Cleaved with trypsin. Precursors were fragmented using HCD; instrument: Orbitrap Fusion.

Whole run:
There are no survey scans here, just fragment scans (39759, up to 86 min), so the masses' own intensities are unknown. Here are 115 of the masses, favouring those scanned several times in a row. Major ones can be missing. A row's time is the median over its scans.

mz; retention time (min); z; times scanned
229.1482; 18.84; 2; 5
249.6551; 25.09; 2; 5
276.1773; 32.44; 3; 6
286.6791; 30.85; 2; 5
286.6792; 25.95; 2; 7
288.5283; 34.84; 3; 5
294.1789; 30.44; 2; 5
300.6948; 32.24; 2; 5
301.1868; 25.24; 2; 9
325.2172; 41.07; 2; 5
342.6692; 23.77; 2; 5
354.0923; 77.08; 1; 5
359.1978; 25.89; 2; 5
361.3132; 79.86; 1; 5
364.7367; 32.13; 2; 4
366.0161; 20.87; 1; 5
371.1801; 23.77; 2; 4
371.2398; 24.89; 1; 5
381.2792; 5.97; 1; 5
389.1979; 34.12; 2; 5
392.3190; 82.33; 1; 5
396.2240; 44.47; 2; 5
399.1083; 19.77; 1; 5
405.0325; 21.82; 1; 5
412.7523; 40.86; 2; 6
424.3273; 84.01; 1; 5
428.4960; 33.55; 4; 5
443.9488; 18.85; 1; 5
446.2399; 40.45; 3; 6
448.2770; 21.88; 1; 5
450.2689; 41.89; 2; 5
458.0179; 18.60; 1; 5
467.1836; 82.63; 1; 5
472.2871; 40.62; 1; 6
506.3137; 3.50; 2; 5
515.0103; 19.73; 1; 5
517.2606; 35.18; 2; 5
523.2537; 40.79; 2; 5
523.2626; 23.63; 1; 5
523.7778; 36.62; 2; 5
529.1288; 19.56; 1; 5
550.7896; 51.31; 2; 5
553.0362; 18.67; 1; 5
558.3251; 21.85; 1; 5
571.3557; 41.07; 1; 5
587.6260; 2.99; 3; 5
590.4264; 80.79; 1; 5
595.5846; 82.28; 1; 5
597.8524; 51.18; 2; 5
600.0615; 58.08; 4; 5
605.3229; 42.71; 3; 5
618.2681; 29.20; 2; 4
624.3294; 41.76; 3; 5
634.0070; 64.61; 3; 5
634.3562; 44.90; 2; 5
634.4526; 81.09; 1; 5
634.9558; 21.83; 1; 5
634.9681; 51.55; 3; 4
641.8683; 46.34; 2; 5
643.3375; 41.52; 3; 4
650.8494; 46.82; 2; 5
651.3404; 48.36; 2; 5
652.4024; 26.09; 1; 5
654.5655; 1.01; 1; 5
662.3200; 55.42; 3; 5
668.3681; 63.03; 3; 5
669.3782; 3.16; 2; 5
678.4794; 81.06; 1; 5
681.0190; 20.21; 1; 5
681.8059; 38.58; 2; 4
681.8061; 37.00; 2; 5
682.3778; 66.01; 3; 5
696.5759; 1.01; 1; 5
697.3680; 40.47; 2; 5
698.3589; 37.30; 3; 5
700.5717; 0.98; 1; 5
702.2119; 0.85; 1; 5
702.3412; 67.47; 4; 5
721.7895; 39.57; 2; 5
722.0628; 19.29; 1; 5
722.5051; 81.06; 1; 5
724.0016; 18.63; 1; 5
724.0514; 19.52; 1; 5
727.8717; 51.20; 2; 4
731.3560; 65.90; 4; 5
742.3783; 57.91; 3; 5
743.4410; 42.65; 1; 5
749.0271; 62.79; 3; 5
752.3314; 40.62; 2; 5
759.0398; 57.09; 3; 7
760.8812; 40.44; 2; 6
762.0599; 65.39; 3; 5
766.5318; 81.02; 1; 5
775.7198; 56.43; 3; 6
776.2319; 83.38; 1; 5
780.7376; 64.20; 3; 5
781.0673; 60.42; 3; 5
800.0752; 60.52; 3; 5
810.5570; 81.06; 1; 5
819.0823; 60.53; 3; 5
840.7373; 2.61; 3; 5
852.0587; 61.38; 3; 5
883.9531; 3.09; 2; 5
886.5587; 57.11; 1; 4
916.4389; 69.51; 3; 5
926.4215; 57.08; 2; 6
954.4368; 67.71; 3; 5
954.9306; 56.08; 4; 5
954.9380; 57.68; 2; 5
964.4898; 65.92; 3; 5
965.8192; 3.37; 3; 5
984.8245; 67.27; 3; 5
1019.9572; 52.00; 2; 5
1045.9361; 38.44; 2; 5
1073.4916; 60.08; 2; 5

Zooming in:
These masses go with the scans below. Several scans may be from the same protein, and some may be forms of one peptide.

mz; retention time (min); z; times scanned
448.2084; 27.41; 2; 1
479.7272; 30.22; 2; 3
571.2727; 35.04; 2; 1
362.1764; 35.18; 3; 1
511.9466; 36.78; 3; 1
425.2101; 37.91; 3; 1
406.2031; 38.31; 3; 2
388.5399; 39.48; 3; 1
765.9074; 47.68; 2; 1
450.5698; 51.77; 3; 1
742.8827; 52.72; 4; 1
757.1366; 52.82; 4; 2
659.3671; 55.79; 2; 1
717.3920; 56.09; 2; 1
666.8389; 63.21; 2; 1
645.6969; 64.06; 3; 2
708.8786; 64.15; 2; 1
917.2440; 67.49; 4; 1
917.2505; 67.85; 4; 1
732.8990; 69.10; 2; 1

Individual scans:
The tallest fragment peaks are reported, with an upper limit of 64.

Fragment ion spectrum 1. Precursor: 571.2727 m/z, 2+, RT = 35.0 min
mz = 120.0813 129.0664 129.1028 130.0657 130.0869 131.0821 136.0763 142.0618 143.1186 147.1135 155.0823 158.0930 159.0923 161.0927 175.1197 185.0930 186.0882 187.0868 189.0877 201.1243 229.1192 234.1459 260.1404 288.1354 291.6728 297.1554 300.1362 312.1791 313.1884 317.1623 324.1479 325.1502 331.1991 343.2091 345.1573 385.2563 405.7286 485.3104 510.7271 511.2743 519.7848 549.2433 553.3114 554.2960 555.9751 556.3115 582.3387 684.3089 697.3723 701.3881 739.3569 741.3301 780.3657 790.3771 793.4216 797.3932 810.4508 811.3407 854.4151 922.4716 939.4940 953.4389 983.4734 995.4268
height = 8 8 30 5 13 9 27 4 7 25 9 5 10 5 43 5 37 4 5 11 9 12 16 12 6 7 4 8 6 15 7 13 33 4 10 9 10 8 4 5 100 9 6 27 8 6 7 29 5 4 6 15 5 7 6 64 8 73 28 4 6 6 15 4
Matched peaks:
175.1197 y(1)+ +R
312.1791 y(2)+ +H
684.3089 y(5)+ +NEE
797.3932 y(6)+ +L
983.4734 y(7)+ +W
345.1573 b(2)+ +[+57.0215]-TW
158.0930 y(1)-NH3+
780.3657 y(6)-NH3+
131.0821 a(1)+
317.1623 a(2)+
159.0923 imm(W)
Possible sequences: {"[+57.0215]-TWLNEEHR": "50%", "none of these": "50%"}

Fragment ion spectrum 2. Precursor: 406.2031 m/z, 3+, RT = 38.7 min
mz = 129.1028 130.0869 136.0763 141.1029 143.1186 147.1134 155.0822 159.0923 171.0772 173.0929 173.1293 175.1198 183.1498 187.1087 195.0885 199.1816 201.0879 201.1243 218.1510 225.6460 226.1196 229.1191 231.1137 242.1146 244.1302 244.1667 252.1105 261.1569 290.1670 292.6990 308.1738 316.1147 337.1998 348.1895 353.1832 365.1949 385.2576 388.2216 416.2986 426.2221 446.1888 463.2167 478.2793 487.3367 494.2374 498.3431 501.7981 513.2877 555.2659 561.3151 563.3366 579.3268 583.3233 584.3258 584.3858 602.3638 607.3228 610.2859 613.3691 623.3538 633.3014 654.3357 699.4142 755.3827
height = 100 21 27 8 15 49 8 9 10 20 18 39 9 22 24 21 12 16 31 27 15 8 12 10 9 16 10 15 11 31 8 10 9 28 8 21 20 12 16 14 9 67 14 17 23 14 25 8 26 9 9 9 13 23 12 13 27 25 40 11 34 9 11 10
Matched peaks:
147.1134 y(1)+ +K
261.1569 y(2)+ +N
348.1895 y(3)+ +S
463.2167 y(4)+ +D
610.2859 y(5)+ +F
308.1738 b(3)+ +IGH
365.1949 b(4)+ +G
478.2793 b(5)+ +L
607.3228 b(6)+ +E
129.1028 y(1)-H2O+
130.0869 y(1)-NH3+
244.1302 y(2)-NH3+
446.1888 y(4)-NH3+
143.1186 a(2)+
337.1998 a(4)+
579.3268 a(6)+
252.1105 int GHG
Possible sequences: {"IGHGLEFDSNK": "99%"}

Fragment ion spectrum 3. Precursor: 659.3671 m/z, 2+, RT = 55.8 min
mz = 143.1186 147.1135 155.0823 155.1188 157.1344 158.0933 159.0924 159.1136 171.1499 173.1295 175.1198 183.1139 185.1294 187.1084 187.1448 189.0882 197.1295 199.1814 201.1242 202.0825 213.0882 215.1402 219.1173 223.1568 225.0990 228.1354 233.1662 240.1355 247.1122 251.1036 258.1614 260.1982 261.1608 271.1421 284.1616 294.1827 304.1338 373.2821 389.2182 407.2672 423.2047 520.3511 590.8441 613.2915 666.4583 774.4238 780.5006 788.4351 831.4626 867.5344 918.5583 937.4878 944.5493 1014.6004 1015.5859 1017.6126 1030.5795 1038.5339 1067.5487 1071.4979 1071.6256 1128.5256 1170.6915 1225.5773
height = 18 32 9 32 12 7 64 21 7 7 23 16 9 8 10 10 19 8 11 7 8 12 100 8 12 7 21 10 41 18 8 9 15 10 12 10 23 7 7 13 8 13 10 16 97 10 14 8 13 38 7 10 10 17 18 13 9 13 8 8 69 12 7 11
Matched peaks:
147.1135 y(1)+ +K
260.1982 y(2)+ +I
373.2821 y(3)+ +L
666.4583 y(6)+ +PPV
780.5006 y(7)+ +N
867.5344 y(8)+ +S
1014.6004 y(9)+ +F
1071.6256 y(10)+ +G
1170.6915 y(11)+ +V
247.1122 b(2)+ +M[+15.9949]V
304.1338 b(3)+ +G
183.1139 b(2)-CH4SO+
240.1355 b(3)-CH4SO+
219.1173 a(2)+
197.1295 int PV
202.0825 int SN
294.1827 int PPV
407.2672 int PPVL
520.3511 int PPVLI
Possible sequences: {"M[+15.9949]VGFSNPPVLIK": "99%"}

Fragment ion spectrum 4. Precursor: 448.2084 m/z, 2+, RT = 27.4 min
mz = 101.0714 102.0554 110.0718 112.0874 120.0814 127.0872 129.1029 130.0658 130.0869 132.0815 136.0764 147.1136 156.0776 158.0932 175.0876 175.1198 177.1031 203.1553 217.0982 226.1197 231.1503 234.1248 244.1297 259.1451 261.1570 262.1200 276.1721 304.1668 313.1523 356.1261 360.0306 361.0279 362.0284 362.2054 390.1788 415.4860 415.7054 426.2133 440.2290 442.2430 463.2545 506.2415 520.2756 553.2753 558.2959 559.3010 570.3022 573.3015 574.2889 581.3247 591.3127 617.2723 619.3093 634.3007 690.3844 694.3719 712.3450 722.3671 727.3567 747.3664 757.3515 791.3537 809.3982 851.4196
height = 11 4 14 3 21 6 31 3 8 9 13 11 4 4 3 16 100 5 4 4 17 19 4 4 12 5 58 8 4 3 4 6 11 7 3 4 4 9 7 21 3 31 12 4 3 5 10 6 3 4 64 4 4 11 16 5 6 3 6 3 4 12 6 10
Matched peaks:
175.1198 y(1)+ +R
506.2415 y(4)+ +PM[+15.9949]S
634.3007 y(5)+ +Q
262.1200 b(2)+ +NF
390.1788 b(3)+ +Q
158.0932 y(1)-NH3+
442.2430 y(4)-CH4SO+
570.3022 y(5)-CH4SO+
617.2723 y(5)-NH3+
234.1248 a(2)+
101.0714 imm(Q)
112.0874 imm(R-NH3)
120.0814 imm(F)
Possible sequences: {"NFQPM[+15.9949]SR": "90%"}

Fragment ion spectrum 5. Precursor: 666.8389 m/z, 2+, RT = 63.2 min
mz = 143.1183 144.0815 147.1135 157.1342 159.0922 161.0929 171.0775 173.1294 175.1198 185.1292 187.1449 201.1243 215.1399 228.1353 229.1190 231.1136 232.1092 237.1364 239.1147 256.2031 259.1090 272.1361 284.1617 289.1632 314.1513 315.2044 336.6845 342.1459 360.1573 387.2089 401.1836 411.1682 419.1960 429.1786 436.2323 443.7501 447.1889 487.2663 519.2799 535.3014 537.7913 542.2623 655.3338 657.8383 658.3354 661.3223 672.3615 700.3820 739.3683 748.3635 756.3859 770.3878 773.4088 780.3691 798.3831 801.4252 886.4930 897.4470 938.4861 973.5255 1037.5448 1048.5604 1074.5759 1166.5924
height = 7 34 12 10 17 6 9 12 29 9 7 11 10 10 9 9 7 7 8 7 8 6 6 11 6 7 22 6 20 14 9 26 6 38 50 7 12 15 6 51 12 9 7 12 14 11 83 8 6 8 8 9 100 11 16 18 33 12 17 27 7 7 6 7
Matched peaks:
175.1198 y(1)+ +R
289.1632 y(2)+ +N
436.2323 y(3)+ +F
535.3014 y(4)+ +V
672.3615 y(5)+ +H
336.6845 y(5)++
773.4088 y(6)+ +T
387.2089 y(6)++
886.4930 y(7)+ +L
443.7501 y(7)++
973.5255 y(8)+ +S
487.2663 y(8)++
1074.5759 y(9)+ +T
537.7913 y(9)++
259.1090 b(2)+ +[-17.0265]-QF
360.1573 b(3)+ +T
447.1889 b(4)+ +S
661.3223 b(6)+ +LT
798.3831 b(7)+ +H
897.4470 b(8)+ +V
272.1361 y(2)-NH3+
655.3338 y(5)-NH3+
756.3859 y(6)-NH3+
342.1459 b(3)-H2O+
429.1786 b(4)-H2O+
542.2623 b(5)-H2O+
780.3691 b(7)-H2O+
231.1136 a(2)+
419.1960 a(4)+
770.3878 a(7)+
657.8383 precursor-H2O++
173.1294 int SL-CO
187.1449 int LT-CO
201.1243 int SL
215.1399 int LT
237.1364 int HV
239.1147 int TH
658.3354 precursor-H2O++ isotope
Possible sequences: {"[-17.0265]-QFTSLTHVFNR": "99%"}

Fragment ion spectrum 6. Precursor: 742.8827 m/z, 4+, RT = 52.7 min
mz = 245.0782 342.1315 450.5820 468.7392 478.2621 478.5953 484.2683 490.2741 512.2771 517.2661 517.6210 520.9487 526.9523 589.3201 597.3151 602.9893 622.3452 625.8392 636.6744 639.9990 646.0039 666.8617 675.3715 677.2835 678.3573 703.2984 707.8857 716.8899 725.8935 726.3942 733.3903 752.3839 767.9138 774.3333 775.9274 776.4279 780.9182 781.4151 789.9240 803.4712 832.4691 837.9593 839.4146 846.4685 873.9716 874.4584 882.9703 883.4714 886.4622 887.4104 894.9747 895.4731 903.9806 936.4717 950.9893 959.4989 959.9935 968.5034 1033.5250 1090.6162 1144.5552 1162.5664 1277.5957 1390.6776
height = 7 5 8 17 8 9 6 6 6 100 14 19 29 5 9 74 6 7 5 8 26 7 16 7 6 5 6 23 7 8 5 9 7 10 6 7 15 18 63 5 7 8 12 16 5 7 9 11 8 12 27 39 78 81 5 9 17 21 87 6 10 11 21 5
Matched peaks:
589.3201 y(5)+
752.3839 y(6)+ +Y
839.4146 y(7)+ +S
936.4717 y(8)+ +P
468.7392 y(8)++
1033.5250 y(9)+ +P
517.2661 y(9)++
1162.5664 y(10)+ +E
1277.5957 y(11)+ +D
1390.6776 y(12)+ +I
622.3452 b(5)+
625.8392 b(10)++
675.3715 b(11)++ +V
450.5820 b(11)+++
725.8935 b(12)++ +T
484.2683 b(12)+++
789.9240 b(13)++ +Q
526.9523 b(13)+++
846.4685 b(14)++ +I
903.9806 b(15)++ +D
602.9893 b(15)+++
968.5034 b(16)++ +E
646.0039 b(16)+++
678.3573 b(17)+++ +P
1144.5552 y(10)-H2O+
666.8617 b(11)-NH3++
716.8899 b(12)-H2O++
780.9182 b(13)-H2O++
781.4151 b(13)-NH3++
837.9593 b(14)-NH3++
894.9747 b(15)-H2O++
895.4731 b(15)-NH3++
959.4989 b(16)-H2O++
959.9935 b(16)-NH3++
245.0782 int DE
342.1315 int DEP
677.2835 int PSYEEA
703.2984 int PPSYEE
726.3942 b(12)++ isotope
Possible sequences: {"RPRPDREETLVTQIDEPPSYEEALK": "99%"}

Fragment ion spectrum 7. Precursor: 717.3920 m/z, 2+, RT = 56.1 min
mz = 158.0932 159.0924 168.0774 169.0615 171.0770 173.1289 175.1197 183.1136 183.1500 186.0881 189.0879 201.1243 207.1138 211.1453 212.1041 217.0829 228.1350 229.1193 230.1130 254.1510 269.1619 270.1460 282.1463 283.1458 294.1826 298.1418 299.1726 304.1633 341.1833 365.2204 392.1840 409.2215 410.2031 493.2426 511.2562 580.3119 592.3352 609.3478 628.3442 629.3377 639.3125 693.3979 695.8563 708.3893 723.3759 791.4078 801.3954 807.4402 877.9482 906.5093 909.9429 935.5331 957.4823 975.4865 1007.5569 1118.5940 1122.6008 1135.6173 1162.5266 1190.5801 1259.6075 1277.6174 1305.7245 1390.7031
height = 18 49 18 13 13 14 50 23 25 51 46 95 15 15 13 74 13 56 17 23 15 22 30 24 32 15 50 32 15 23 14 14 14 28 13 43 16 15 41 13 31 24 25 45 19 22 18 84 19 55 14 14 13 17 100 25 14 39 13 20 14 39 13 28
Matched peaks:
294.1826 y(2)+ +FK
365.2204 y(3)+ +A
580.3119 y(5)+ +SQ
693.3979 y(6)+ +L
807.4402 y(7)+ +N
906.5093 y(8)+ +V
1007.5569 y(9)+ +T
1135.6173 y(10)+ +Q
1305.7245 y(12)+ +GL
186.0881 b(2)+ +QG
299.1726 b(3)+ +L
1118.5940 y(10)-NH3+
168.0774 b(2)-H2O+
169.0615 b(2)-NH3+
282.1463 b(3)-NH3+
409.2215 b(4)-H2O+
410.2031 b(4)-NH3+
511.2562 b(5)-NH3+
723.3759 b(7)-H2O+
1122.6008 b(11)-H2O+
158.0932 a(2)+
708.3893 precursor-H2O++
173.1289 int TV-CO
183.1136 int TV-H2O
201.1243 int TV
212.1041 int QT-H2O
228.1350 int NL
230.1130 int QT
Possible sequences: {"QGLQTVNLSQAFK": "99%"}

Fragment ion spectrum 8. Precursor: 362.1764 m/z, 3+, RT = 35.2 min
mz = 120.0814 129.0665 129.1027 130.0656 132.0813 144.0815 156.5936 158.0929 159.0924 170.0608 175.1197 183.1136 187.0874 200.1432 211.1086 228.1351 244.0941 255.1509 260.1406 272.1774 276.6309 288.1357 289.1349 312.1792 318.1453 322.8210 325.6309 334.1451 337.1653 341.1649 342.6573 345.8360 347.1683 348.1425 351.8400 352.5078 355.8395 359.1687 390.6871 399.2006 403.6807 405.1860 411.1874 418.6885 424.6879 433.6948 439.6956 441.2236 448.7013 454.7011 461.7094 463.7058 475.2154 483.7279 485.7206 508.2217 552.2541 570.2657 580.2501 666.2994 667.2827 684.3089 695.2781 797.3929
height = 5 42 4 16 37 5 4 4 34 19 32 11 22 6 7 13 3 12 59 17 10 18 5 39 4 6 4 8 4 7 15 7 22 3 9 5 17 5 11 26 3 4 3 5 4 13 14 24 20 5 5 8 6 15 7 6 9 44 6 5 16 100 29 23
Matched peaks:
175.1197 y(1)+ +R
312.1792 y(2)+ +H
156.5936 y(2)++
441.2236 y(3)+ +E
570.2657 y(4)+ +E
684.3089 y(5)+ +N
342.6573 y(5)++
797.3929 y(6)+ +L
399.2006 y(6)++
288.1357 b(2)+ +TW
158.0929 y(1)-NH3+
552.2541 y(4)-H2O+
276.6309 y(4)-H2O++
666.2994 y(5)-H2O+
667.2827 y(5)-NH3+
334.1451 y(5)-NH3++
390.6871 y(6)-NH3++
483.7279 y(7)-NH3++
260.1406 a(2)+
228.1351 int LN
244.0941 int NE
159.0924 imm(W)
Possible sequences: {"TWLNEEHR": "99%"}

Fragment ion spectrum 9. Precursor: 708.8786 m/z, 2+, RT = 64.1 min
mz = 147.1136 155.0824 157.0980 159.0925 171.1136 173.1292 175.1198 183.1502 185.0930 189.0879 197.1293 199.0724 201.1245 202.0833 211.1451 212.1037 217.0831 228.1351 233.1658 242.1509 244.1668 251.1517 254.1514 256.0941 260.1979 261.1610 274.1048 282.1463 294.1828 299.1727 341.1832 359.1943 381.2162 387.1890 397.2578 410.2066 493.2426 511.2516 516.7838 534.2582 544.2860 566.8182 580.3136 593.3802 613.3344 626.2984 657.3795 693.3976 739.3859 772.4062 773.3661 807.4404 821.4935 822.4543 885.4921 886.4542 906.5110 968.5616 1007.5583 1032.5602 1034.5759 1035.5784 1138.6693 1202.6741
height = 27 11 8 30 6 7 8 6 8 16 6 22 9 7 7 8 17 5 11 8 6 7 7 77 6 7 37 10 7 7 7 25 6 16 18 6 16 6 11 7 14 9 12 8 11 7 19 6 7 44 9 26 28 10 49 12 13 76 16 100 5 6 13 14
Against scan 7, the neutral mass is about 17.03 Da lighter. Recurring here: that scan's y(2)+, y(5)+, y(6)+, y(7)+, y(8)+ and y(9)+. Moved by the same mass: that scan's b(3)+ to 282.1463.
Matched peaks:
147.1136 y(1)+ +K
294.1828 y(2)+ +F
580.3136 y(5)+ +SQA
693.3976 y(6)+ +L
807.4404 y(7)+ +N
906.5110 y(8)+ +V
1007.5583 y(9)+ +T
282.1463 b(3)+ +[-17.0265]-QGL
410.2066 b(4)+ +Q
511.2516 b(5)+ +T
493.2426 b(5)-H2O+
254.1514 a(3)+
Possible sequences: {"[-17.0265]-QGLQTVNLSQAFK": "90%"}
Probable second peptide in the scan: DTGIFLDLM[+15.9949]HLK (2+, m/z 709.87): b(2)+ 217.0831, y(2)+ 260.1979, b(3)+ 274.1048, b(4)+ 387.1890, y(3)+ 397.2578, b(5)+ 534.2582, y(5)+ 657.3795, y(6)+ 772.4062, y(7)+ 885.4921, y(8)+ 1032.5602, y(10)+ 1202.6741

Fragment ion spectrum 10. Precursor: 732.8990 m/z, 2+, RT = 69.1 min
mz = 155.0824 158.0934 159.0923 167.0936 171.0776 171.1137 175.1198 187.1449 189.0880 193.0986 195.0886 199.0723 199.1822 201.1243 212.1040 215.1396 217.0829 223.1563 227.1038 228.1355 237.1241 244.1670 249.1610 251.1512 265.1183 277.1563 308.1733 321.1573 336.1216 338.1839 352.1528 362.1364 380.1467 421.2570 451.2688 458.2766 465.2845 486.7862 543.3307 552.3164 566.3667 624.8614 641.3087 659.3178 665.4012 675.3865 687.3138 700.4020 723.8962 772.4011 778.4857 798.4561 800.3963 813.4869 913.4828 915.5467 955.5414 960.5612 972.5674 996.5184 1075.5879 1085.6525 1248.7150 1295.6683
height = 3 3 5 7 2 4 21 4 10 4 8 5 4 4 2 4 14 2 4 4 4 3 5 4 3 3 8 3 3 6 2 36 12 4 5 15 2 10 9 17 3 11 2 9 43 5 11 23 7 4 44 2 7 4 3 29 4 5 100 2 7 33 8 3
Matched peaks:
175.1198 y(1)+ +R
338.1839 y(2)+ +Y
451.2688 y(3)+ +L
552.3164 y(4)+ +T
665.4012 y(5)+ +L
778.4857 y(6)+ +L
915.5467 y(7)+ +H
458.2766 y(7)++
972.5674 y(8)+ +G
486.7862 y(8)++
1085.6525 y(9)+ +L
543.3307 y(9)++
1248.7150 y(10)+ +Y
624.8614 y(10)++
675.3865 y(11)++ +T
217.0829 b(2)+ +DT
380.1467 b(3)+ +Y
687.3138 b(6)+ +LGH
800.3963 b(7)+ +L
913.4828 b(8)+ +L
158.0934 y(1)-NH3+
321.1573 y(2)-NH3+
955.5414 y(8)-NH3+
199.0723 b(2)-H2O+
362.1364 b(3)-H2O+
996.5184 b(9)-H2O+
189.0880 a(2)+
352.1528 a(3)+
659.3178 a(6)+
772.4011 a(7)+
723.8962 precursor-H2O++
167.0936 int GH-CO
171.1137 int LG
187.1449 int LT-CO
195.0886 int GH
215.1396 int LT
223.1563 int HL-CO
237.1241 int TY-CO
249.1610 int YL-CO
251.1512 int HL
265.1183 int TY
277.1563 int YL
308.1733 int LGH
421.2570 int LGHL
465.2845 int HLLT
Possible sequences: {"DTYLGHLLTLYR": "99%"}

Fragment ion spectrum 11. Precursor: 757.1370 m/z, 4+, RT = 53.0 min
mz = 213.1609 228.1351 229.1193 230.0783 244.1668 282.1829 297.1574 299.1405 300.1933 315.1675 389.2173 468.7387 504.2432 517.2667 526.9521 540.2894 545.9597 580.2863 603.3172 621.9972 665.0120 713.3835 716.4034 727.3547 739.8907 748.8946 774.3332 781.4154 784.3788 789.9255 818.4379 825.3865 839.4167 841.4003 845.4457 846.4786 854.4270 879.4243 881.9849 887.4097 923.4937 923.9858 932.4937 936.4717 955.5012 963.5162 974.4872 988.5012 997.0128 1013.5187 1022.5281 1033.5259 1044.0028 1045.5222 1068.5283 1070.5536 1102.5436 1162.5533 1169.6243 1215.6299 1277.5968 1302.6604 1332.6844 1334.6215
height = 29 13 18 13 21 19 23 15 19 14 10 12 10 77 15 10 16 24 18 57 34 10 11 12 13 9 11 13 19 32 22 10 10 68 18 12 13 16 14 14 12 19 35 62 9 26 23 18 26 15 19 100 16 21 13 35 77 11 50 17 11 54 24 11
Matched peaks: no assignments
Possible sequences: no peptide assigned

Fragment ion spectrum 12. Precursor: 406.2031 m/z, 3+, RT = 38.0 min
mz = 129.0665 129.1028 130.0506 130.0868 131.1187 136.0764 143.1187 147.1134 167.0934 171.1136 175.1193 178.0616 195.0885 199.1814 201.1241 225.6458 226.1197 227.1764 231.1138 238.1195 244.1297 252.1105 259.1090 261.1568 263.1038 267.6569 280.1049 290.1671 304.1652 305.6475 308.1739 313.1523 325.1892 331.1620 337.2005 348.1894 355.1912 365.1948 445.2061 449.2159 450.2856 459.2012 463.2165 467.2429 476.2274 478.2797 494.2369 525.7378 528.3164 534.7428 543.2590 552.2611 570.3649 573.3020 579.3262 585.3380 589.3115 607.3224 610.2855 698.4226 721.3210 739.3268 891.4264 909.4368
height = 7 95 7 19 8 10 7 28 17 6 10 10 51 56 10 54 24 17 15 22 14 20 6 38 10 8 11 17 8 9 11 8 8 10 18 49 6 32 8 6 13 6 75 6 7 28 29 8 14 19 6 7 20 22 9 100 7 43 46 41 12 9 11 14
Same precursor as scan 2. Recurring here: scan 2's b(4)+, b(5)+, b(6)+, y(1)+, y(2)+, y(3)+, y(4)+ and y(5)+.
Matched peaks:
147.1134 y(1)+ +K
261.1568 y(2)+ +N
348.1894 y(3)+ +S
463.2165 y(4)+ +D
610.2855 y(5)+ +F
305.6475 y(5)++
739.3268 y(6)+ +E
909.4368 y(8)+ +GL
552.2611 y(10)++ +GH
171.1136 b(2)+ +IG
308.1739 b(3)+ +H
365.1948 b(4)+ +G
478.2797 b(5)+ +L
607.3224 b(6)+ +E
304.1652 b(6)++
129.1028 y(1)-H2O+
130.0868 y(1)-NH3+
244.1297 y(2)-NH3+
331.1620 y(3)-NH3+
445.2061 y(4)-H2O+
721.3210 y(6)-H2O+
891.4264 y(8)-H2O+
543.2590 y(10)-H2O++
589.3115 b(6)-H2O+
143.1187 a(2)+
337.2005 a(4)+
450.2856 a(5)+
579.3262 a(6)+
252.1105 int GHG
Possible sequences: {"IGHGLEFDSNK": "99%"}

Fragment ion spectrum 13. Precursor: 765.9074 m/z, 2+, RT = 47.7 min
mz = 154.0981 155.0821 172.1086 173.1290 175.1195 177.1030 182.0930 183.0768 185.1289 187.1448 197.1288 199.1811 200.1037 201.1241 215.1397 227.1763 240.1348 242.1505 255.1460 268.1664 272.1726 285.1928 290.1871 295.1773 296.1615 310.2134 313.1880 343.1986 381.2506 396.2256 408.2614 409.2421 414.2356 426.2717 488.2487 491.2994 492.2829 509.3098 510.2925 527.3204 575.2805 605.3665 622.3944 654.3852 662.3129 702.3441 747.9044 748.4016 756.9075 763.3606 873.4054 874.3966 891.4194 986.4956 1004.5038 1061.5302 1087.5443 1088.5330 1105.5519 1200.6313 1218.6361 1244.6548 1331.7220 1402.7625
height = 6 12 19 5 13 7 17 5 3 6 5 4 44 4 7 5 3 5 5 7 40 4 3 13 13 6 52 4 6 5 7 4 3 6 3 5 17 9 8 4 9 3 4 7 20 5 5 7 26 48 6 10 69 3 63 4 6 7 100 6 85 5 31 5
Matched peaks:
175.1195 y(1)+ +R
272.1726 y(2)+ +P
488.2487 y(4)+ +SE
575.2805 y(5)+ +S
662.3129 y(6)+ +S
763.3606 y(7)+ +T
891.4194 y(8)+ +Q
1004.5038 y(9)+ +L
1105.5519 y(10)+ +T
1218.6361 y(11)+ +L
1331.7220 y(12)+ +I
1402.7625 y(13)+ +A
200.1037 b(2)+ +QA
313.1880 b(3)+ +I
426.2717 b(4)+ +L
527.3204 b(5)+ +T
255.1460 y(2)-NH3+
873.4054 y(8)-H2O+
874.3966 y(8)-NH3+
986.4956 y(9)-H2O+
1087.5443 y(10)-H2O+
1088.5330 y(10)-NH3+
1200.6313 y(11)-H2O+
182.0930 b(2)-H2O+
183.0768 b(2)-NH3+
295.1773 b(3)-H2O+
296.1615 b(3)-NH3+
408.2614 b(4)-H2O+
409.2421 b(4)-NH3+
509.3098 b(5)-H2O+
510.2925 b(5)-NH3+
622.3944 b(6)-H2O+
172.1086 a(2)+
285.1928 a(3)+
756.9075 precursor-H2O++
185.1289 int AI
187.1448 int LT-CO
197.1288 int LT-H2O
199.1811 int IL-CO
215.1397 int LT
227.1763 int IL
242.1505 int LQ
343.1986 int TLQ
Possible sequences: {"QAILTLQTSSSEPR": "99%"}

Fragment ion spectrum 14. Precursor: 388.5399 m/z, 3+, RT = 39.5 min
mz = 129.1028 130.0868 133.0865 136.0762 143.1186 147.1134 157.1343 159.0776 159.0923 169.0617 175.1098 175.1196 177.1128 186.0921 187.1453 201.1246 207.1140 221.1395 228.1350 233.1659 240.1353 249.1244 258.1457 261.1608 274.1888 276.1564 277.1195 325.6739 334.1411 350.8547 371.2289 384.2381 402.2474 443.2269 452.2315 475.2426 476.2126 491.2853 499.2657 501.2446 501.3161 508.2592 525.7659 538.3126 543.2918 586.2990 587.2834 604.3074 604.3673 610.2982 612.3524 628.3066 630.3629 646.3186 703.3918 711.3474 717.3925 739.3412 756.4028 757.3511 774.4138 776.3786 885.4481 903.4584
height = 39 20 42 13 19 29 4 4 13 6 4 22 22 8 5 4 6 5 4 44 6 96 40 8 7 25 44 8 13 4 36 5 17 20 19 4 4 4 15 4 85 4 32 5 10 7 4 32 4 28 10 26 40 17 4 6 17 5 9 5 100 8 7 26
Matched peaks:
147.1134 y(1)+ +K
276.1564 y(2)+ +E
604.3074 y(5)+ +GRD
717.3925 y(6)+ +L
774.4138 y(7)+ +G
903.4584 y(8)+ +E
452.2315 y(8)++
525.7659 y(9)++ +F
261.1608 b(2)+ +IF
129.1028 y(1)-H2O+
130.0868 y(1)-NH3+
258.1457 y(2)-H2O+
586.2990 y(5)-H2O+
587.2834 y(5)-NH3+
885.4481 y(8)-H2O+
443.2269 y(8)-H2O++
756.4028 b(7)-NH3+
233.1659 a(2)+
228.1350 int GLG
334.1411 int FEG
384.2381 int GLGR
Possible sequences: {"IFEGLGRDEK": "99%"}

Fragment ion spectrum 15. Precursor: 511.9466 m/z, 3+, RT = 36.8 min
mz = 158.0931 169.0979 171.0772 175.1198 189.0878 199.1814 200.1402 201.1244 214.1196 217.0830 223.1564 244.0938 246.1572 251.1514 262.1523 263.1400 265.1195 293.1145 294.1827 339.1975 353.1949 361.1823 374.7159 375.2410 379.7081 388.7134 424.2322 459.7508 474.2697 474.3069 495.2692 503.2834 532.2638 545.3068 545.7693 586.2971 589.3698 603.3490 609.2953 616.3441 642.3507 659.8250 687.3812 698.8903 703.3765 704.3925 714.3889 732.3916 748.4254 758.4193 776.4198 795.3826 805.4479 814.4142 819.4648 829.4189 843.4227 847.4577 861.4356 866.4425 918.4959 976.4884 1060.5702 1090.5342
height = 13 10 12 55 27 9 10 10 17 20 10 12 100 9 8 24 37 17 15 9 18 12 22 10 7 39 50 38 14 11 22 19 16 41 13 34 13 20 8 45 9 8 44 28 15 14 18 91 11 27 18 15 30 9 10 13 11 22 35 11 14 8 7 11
Matched peaks:
175.1198 y(1)+ +R
246.1572 y(2)+ +A
361.1823 y(3)+ +D
474.2697 y(4)+ +I
545.3068 y(5)+ +A
616.3441 y(6)+ +A
687.3812 y(7)+ +A
758.4193 y(8)+ +A
642.3507 y(13)++
698.8903 y(14)++ +L
251.1514 b(2)+ +HL
353.1949 b(6)++
776.4198 b(7)+ +A
388.7134 b(7)++
847.4577 b(8)+ +A
424.2322 b(8)++
918.4959 b(9)+ +A
459.7508 b(9)++
495.2692 b(10)++ +A
1060.5702 b(11)+ +A
158.0931 y(1)-NH3+
223.1564 a(2)+
748.4254 a(7)+
819.4648 a(8)+
214.1196 int AAA
Possible sequences: {"HLRPNSAAAAAIDAR": "99%"}

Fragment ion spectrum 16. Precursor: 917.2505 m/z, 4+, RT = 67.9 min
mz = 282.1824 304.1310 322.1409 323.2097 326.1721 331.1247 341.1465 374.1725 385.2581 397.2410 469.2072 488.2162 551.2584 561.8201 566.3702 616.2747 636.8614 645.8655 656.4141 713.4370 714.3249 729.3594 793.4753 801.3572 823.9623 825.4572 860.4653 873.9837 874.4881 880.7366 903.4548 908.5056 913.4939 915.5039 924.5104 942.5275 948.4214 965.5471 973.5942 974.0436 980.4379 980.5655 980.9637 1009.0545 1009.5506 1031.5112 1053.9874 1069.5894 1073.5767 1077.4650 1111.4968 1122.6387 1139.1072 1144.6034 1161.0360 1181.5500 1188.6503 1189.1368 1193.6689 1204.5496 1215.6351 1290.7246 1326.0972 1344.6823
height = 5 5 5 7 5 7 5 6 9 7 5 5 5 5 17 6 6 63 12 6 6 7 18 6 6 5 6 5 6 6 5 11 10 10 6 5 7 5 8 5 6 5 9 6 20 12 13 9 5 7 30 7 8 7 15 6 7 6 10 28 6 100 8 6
Matched peaks:
385.2581 y(3)+ +PLR
656.4141 y(6)+ +GTL
793.4753 y(7)+ +H
397.2410 y(7)++
908.5056 y(8)+ +D
1009.5506 y(9)+ +T
1122.6387 y(10)+ +L
561.8201 y(10)++
1193.6689 y(11)+ +A
1290.7246 y(12)+ +P
645.8655 y(12)++
860.4653 y(16)++
823.9623 y(31)++++
374.1725 b(3)+ +FPE
488.2162 b(4)+ +N
616.2747 b(5)+ +Q
729.3594 b(6)+ +I
913.4939 b(8)+ +LA
1069.5894 b(9)+ +R
873.9837 b(16)++
924.5104 b(17)++ +T
974.0436 b(18)++ +V
1139.1072 b(21)++ +SEN
1188.6503 b(22)++ +V
636.8614 y(12)-H2O++
915.5039 b(17)-H2O++
1009.0545 b(19)-NH3++
1073.5767 b(20)-NH3++
282.1824 int PAL
331.1247 int SEN
341.1465 int PEN
469.2072 int PENQ
874.4881 b(16)++ isotope
Possible sequences: {"FPENQILARPPAPTITTVSENVPALTDHGTLPLR": "99%"}
Probable second peptide in the scan: VGWSVDFSRPQLGEDEFSYGFDGR (3+, m/z 917.42): y(5)+ 551.2584, y(6)+ 714.3249, y(7)+ 801.3572, y(8)+ 948.4214, y(9)+ 1077.4650

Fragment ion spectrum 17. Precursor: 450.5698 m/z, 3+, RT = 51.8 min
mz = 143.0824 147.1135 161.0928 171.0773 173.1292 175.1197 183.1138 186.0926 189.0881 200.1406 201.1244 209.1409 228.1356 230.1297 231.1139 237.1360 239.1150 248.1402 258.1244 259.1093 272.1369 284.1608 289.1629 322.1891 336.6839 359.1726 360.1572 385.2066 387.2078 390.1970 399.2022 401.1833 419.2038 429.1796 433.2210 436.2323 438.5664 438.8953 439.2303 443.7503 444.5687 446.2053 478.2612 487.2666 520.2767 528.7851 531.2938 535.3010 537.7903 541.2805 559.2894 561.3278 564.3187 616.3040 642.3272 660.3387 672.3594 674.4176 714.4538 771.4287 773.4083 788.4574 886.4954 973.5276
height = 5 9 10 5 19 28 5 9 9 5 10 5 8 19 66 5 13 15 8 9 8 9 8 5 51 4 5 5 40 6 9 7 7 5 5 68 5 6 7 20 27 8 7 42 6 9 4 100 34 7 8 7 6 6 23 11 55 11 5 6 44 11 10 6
Relative to scan 5, the neutral mass is about 17.02 Da heavier. Shared peaks include that scan's y(5)++, y(6)+, y(6)++, y(7)+, y(7)++, y(8)+, y(8)++ and y(9)++.
Matched peaks:
175.1197 y(1)+ +R
289.1629 y(2)+ +N
436.2323 y(3)+ +F
535.3010 y(4)+ +V
672.3594 y(5)+ +H
336.6839 y(5)++
773.4083 y(6)+ +T
387.2078 y(6)++
886.4954 y(7)+ +L
443.7503 y(7)++
973.5276 y(8)+ +S
487.2666 y(8)++
537.7903 y(9)++ +T
272.1369 y(2)-NH3+
419.2038 y(3)-NH3+
478.2612 y(8)-H2O++
528.7851 y(9)-H2O++
258.1244 b(2)-H2O+
259.1093 b(2)-NH3+
359.1726 b(3)-H2O+
360.1572 b(3)-NH3+
446.2053 b(4)-H2O+
559.2894 b(5)-H2O+
660.3387 b(6)-H2O+
399.2022 b(7)-H2O++
248.1402 a(2)+
444.5687 precursor-H2O+++
161.0928 int TS-CO
171.0773 int TS-H2O
173.1292 int SL-CO
183.1138 int SL-H2O
189.0881 int TS
201.1244 int SL
209.1409 int HV-CO
237.1360 int HV
239.1150 int TH
439.2303 int SLTH
Possible sequences: {"QFTSLTHVFNR": "99%"}

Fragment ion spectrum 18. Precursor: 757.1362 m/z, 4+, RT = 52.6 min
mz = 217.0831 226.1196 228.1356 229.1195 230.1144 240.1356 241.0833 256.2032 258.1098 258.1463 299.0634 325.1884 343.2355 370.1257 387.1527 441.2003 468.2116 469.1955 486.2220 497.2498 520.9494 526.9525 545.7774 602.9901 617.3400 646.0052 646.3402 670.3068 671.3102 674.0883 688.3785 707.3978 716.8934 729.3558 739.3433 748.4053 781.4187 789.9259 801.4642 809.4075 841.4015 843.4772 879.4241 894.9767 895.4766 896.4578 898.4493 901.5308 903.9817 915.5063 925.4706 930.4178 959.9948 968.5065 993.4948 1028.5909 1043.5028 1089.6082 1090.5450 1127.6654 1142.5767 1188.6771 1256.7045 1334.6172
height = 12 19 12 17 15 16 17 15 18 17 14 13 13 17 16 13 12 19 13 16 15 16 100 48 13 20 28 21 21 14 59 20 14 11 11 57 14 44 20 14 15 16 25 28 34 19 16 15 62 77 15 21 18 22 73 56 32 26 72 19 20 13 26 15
Matched peaks:
646.3402 y(5)+
809.4075 y(6)+ +Y
993.4948 y(8)+ +PS
497.2498 y(8)++
1090.5450 y(9)+ +P
545.7774 y(9)++
1334.6172 y(11)+ +DE
789.9259 b(13)++
526.9525 b(13)+++
903.9817 b(15)++ +ID
602.9901 b(15)+++
968.5065 b(16)++ +E
646.0052 b(16)+++
716.8934 b(12)-H2O++
781.4187 b(13)-NH3++
894.9767 b(15)-H2O++
895.4766 b(15)-NH3++
959.9948 b(16)-NH3++
229.1195 int ID
230.1144 int TQ
387.1527 int E[+57.0215]EA
486.2220 int QIDE
Possible sequences: {"RPRPDREETLVTQIDEPPSYE[+57.0215]EALK": "20%", "RPRPDREETLVTQIDEPPSYEE[+57.0215]ALK": "15%", "none of these": "65%"}

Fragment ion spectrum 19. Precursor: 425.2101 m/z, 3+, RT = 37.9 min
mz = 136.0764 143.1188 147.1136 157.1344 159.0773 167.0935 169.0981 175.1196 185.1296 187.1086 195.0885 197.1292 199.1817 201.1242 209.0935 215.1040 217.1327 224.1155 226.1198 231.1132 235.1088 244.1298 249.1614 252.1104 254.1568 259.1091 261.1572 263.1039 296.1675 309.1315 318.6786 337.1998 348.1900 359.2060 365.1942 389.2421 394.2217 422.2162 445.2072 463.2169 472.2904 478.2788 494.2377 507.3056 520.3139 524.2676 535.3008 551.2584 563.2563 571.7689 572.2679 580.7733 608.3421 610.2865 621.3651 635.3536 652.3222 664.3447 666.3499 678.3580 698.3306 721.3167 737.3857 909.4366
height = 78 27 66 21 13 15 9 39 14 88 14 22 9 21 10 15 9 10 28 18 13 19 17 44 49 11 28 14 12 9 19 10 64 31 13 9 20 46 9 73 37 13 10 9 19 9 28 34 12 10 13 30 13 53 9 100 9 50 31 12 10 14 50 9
Relative to scan 2, the neutral mass is about 57.02 Da heavier. Recurring here: that scan's y(1)+, y(2)+, y(3)+, y(4)+ and y(5)+. Shifted by that mass: scan 2's b(3)+ to 365.1942, b(4)+ to 422.2162, b(5)+ to 535.3008, b(6)+ to 664.3447.
Matched peaks:
147.1136 y(1)+ +K
261.1572 y(2)+ +N
348.1900 y(3)+ +S
463.2169 y(4)+ +D
610.2865 y(5)+ +F
909.4366 y(8)+ +GLE
580.7733 y(10)++ +GH[+57.0215]
365.1942 b(3)+ +IGH[+57.0215]
422.2162 b(4)+ +G
535.3008 b(5)+ +L
664.3447 b(6)+ +E
244.1298 y(2)-NH3+
445.2072 y(4)-H2O+
721.3167 y(6)-H2O+
571.7689 y(10)-H2O++
143.1188 a(2)+
337.1998 a(3)+
394.2217 a(4)+
507.3056 a(5)+
309.1315 int GH[+57.0215]G
494.2377 int H[+57.0215]GLE
572.2679 y(10)-H2O++ isotope
Possible sequences: {"IGH[+57.0215]GLEFDSNK": "65%", "[+57.0215]-IGHGLEFDSNK": "5%", "none of these": "30%"}

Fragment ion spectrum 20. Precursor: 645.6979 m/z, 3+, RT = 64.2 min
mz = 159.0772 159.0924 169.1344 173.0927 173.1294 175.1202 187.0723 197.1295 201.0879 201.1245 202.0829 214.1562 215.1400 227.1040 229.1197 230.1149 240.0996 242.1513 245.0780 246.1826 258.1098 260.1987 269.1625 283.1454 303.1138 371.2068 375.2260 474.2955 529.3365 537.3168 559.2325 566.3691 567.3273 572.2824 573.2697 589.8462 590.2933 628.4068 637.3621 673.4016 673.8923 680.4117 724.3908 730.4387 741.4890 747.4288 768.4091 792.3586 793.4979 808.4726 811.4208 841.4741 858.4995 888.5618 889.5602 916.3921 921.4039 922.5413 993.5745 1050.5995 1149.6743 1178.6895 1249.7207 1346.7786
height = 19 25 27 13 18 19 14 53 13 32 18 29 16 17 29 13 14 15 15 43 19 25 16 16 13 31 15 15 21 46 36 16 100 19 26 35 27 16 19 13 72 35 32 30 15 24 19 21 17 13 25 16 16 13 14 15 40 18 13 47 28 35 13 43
Matched peaks:
371.2068 y(3)+ +HSK
567.3273 y(5)+ +PV
680.4117 y(6)+ +L
793.4979 y(7)+ +L
922.5413 y(8)+ +E
993.5745 y(9)+ +A
1050.5995 y(10)+ +G
1149.6743 y(11)+ +V
673.4016 y(13)++ +PV
242.1513 b(2)+ +QI
590.2933 b(5)+ +SNF
572.2824 b(5)-H2O+
573.2697 b(5)-NH3+
768.4091 b(7)-H2O+
214.1562 a(2)+
240.0996 int GAE-H2O
258.1098 int GAE
Possible sequences: {"QISNFPVVGAELLPVHSK": "99%"}

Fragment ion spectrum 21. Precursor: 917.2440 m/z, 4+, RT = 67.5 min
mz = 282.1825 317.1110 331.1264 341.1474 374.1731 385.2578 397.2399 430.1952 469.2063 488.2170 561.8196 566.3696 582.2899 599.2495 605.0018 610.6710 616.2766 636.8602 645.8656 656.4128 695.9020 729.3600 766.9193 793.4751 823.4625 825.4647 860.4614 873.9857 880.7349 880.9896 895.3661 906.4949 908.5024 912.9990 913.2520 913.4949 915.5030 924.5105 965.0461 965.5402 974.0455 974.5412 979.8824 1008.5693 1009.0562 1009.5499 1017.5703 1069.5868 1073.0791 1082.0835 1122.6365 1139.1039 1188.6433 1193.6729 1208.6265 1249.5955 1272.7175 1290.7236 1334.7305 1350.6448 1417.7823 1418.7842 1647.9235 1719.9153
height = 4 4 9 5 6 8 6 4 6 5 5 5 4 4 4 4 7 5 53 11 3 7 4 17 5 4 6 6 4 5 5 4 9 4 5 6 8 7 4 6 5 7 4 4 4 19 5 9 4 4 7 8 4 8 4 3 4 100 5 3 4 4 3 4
Same precursor as scan 16 and at about the same time. Recurring here: that scan's y(8)+, y(9)+, y(10)+, y(10)++, y(11)+, y(12)+, y(12)++ and y(16)++.
Matched peaks:
385.2578 y(3)+ +PLR
656.4128 y(6)+ +GTL
793.4751 y(7)+ +H
397.2399 y(7)++
908.5024 y(8)+ +D
1009.5499 y(9)+ +T
1122.6365 y(10)+ +L
561.8196 y(10)++
1193.6729 y(11)+ +A
1290.7236 y(12)+ +P
645.8656 y(12)++
1719.9153 y(16)+
860.4614 y(16)++
979.8824 y(28)+++
374.1731 b(3)+ +FPE
488.2170 b(4)+ +N
616.2766 b(5)+ +Q
729.3600 b(6)+ +I
1069.5868 b(9)+ +LAR
1334.7305 b(12)+ +PPA
766.9193 b(14)++ +PT
823.4625 b(15)++ +I
873.9857 b(16)++ +T
924.5105 b(17)++ +T
974.0455 b(18)++ +V
1017.5703 b(19)++ +S
1082.0835 b(20)++ +E
1139.1039 b(21)++ +N
1188.6433 b(22)++ +V
1272.7175 y(12)-H2O+
636.8602 y(12)-H2O++
599.2495 b(5)-NH3+
915.5030 b(17)-H2O++
965.0461 b(18)-H2O++
965.5402 b(18)-NH3++
1009.0562 b(19)-NH3++
1073.0791 b(20)-H2O++
912.9990 precursor-NH3++++
282.1825 int PAL
331.1264 int SEN
341.1474 int PEN
430.1952 int VSEN
469.2063 int PENQ
582.2899 int PENQI
913.2520 precursor-NH3++++ isotope
913.4949 precursor-NH3++++ 2nd isotope
974.5412 b(18)++ isotope
Possible sequences: {"FPENQILARPPAPTITTVSENVPALTDHGTLPLR": "98%"}

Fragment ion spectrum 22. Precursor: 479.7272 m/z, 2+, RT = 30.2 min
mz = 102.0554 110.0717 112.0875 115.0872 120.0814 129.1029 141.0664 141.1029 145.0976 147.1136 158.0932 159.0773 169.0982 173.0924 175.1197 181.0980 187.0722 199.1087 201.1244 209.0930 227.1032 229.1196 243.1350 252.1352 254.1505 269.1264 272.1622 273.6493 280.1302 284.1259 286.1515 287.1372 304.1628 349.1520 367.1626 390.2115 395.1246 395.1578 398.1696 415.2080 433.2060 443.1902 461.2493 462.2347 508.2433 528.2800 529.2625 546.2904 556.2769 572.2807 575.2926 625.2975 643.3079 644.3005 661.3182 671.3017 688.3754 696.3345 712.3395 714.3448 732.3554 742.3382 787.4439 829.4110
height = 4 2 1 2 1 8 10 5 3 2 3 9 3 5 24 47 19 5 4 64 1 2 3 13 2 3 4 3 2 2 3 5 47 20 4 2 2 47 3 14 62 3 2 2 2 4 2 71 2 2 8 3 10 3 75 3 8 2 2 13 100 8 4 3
Matched peaks:
175.1197 y(1)+ +R
304.1628 y(2)+ +E
433.2060 y(3)+ +E
546.2904 y(4)+ +L
273.6493 y(4)++
661.3182 y(5)+ +D
732.3554 y(6)+ +A
829.4110 y(7)+ +P
415.2080 y(7)++
227.1032 b(2)+ +EP
158.0932 y(1)-NH3+
286.1515 y(2)-H2O+
287.1372 y(2)-NH3+
528.2800 y(4)-H2O+
529.2625 y(4)-NH3+
643.3079 y(5)-H2O+
714.3448 y(6)-H2O+
209.0930 b(2)-H2O+
280.1302 b(3)-H2O+
395.1578 b(4)-H2O+
508.2433 b(5)-H2O+
102.0554 a(1)+
199.1087 a(2)+
141.1029 int PA-CO
159.0773 int AD-CO
169.0982 int PA
187.0722 int AD
201.1244 int DL-CO
229.1196 int DL
243.1350 int LE
284.1259 int PAD
112.0875 imm(R-NH3)
Possible sequences: {"EPADLEER": "99%"}
Probable second peptide in the scan: TAVINAASGR (2+, m/z 480.27): b(2)+ 173.0924, b(3)+ 272.1622, y(4)+ 390.2115, y(5)+ 461.2493, y(6)+ 575.2926, y(7)+ 688.3754, y(8)+ 787.4439

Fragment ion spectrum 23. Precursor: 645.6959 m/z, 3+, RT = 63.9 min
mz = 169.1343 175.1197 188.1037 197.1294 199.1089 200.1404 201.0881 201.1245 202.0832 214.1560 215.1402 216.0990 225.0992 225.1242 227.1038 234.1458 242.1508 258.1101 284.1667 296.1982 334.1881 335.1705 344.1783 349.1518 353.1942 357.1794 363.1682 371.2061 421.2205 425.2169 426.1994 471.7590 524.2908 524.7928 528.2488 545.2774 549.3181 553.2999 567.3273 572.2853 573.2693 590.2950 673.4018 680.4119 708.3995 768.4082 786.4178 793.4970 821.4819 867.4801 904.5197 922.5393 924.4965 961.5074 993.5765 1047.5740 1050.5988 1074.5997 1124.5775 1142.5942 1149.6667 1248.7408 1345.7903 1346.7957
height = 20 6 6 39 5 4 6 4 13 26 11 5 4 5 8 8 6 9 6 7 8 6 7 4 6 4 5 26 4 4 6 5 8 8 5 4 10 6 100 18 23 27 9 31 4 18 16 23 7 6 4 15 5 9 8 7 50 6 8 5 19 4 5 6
The same precursor as scan 20 and at about the same time. Shared peaks include scan 20's y(5)+, y(6)+, y(7)+, y(8)+, y(9)+, y(10)+, y(11)+ and y(13)++.
Matched peaks:
234.1458 y(2)+ +SK
371.2061 y(3)+ +H
567.3273 y(5)+ +PV
284.1667 y(5)++
680.4119 y(6)+ +L
793.4970 y(7)+ +L
922.5393 y(8)+ +E
993.5765 y(9)+ +A
1050.5988 y(10)+ +G
1149.6667 y(11)+ +V
1248.7408 y(12)+ +V
1345.7903 y(13)+ +P
673.4018 y(13)++
242.1508 b(2)+ +QI
590.2950 b(5)+ +SNF
786.4178 b(7)+ +PV
1142.5942 b(11)+
353.1942 y(3)-H2O+
549.3181 y(5)-H2O+
225.1242 b(2)-NH3+
425.2169 b(4)-H2O+
426.1994 b(4)-NH3+
572.2853 b(5)-H2O+
573.2693 b(5)-NH3+
768.4082 b(7)-H2O+
867.4801 b(8)-H2O+
924.4965 b(9)-H2O+
1124.5775 b(11)-H2O+
214.1560 a(2)+
169.1343 int PV-CO
197.1294 int PV
201.0881 int AE
201.1245 int IS
202.0832 int SN
225.0992 int HS
258.1101 int GAE
296.1982 int PVV
334.1881 int PVH
349.1518 int SNF
357.1794 int VGAE
421.2205 int PVHS
553.2999 int PVVGAE
1346.7957 y(13)+ isotope
Possible sequences: {"QISNFPVVGAELLPVHSK": "99%"}

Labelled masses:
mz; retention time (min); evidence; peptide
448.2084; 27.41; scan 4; NFQPM[+15.9949]SR
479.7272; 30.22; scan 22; EPADLEER
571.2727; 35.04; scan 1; [+57.0215]-TWLNEEHR (uncertain)
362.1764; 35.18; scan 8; TWLNEEHR
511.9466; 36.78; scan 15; HLRPNSAAAAAIDAR
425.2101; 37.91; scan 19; IGH[+57.0215]GLEFDSNK (uncertain)
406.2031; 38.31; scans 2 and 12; IGHGLEFDSNK
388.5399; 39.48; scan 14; IFEGLGRDEK
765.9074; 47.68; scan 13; QAILTLQTSSSEPR
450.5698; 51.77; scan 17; QFTSLTHVFNR
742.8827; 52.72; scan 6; RPRPDREETLVTQIDEPPSYEEALK
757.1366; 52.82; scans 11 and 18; RPRPDREETLVTQIDEPPSYE[+57.0215]EALK (only a guess)
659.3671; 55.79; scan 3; M[+15.9949]VGFSNPPVLIK
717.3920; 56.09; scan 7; QGLQTVNLSQAFK
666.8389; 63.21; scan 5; [-17.0265]-QFTSLTHVFNR
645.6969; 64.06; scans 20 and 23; QISNFPVVGAELLPVHSK
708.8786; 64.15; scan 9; [-17.0265]-QGLQTVNLSQAFK
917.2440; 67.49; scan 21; FPENQILARPPAPTITTVSENVPALTDHGTLPLR
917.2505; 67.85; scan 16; FPENQILARPPAPTITTVSENVPALTDHGTLPLR
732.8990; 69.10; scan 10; DTYLGHLLTLYR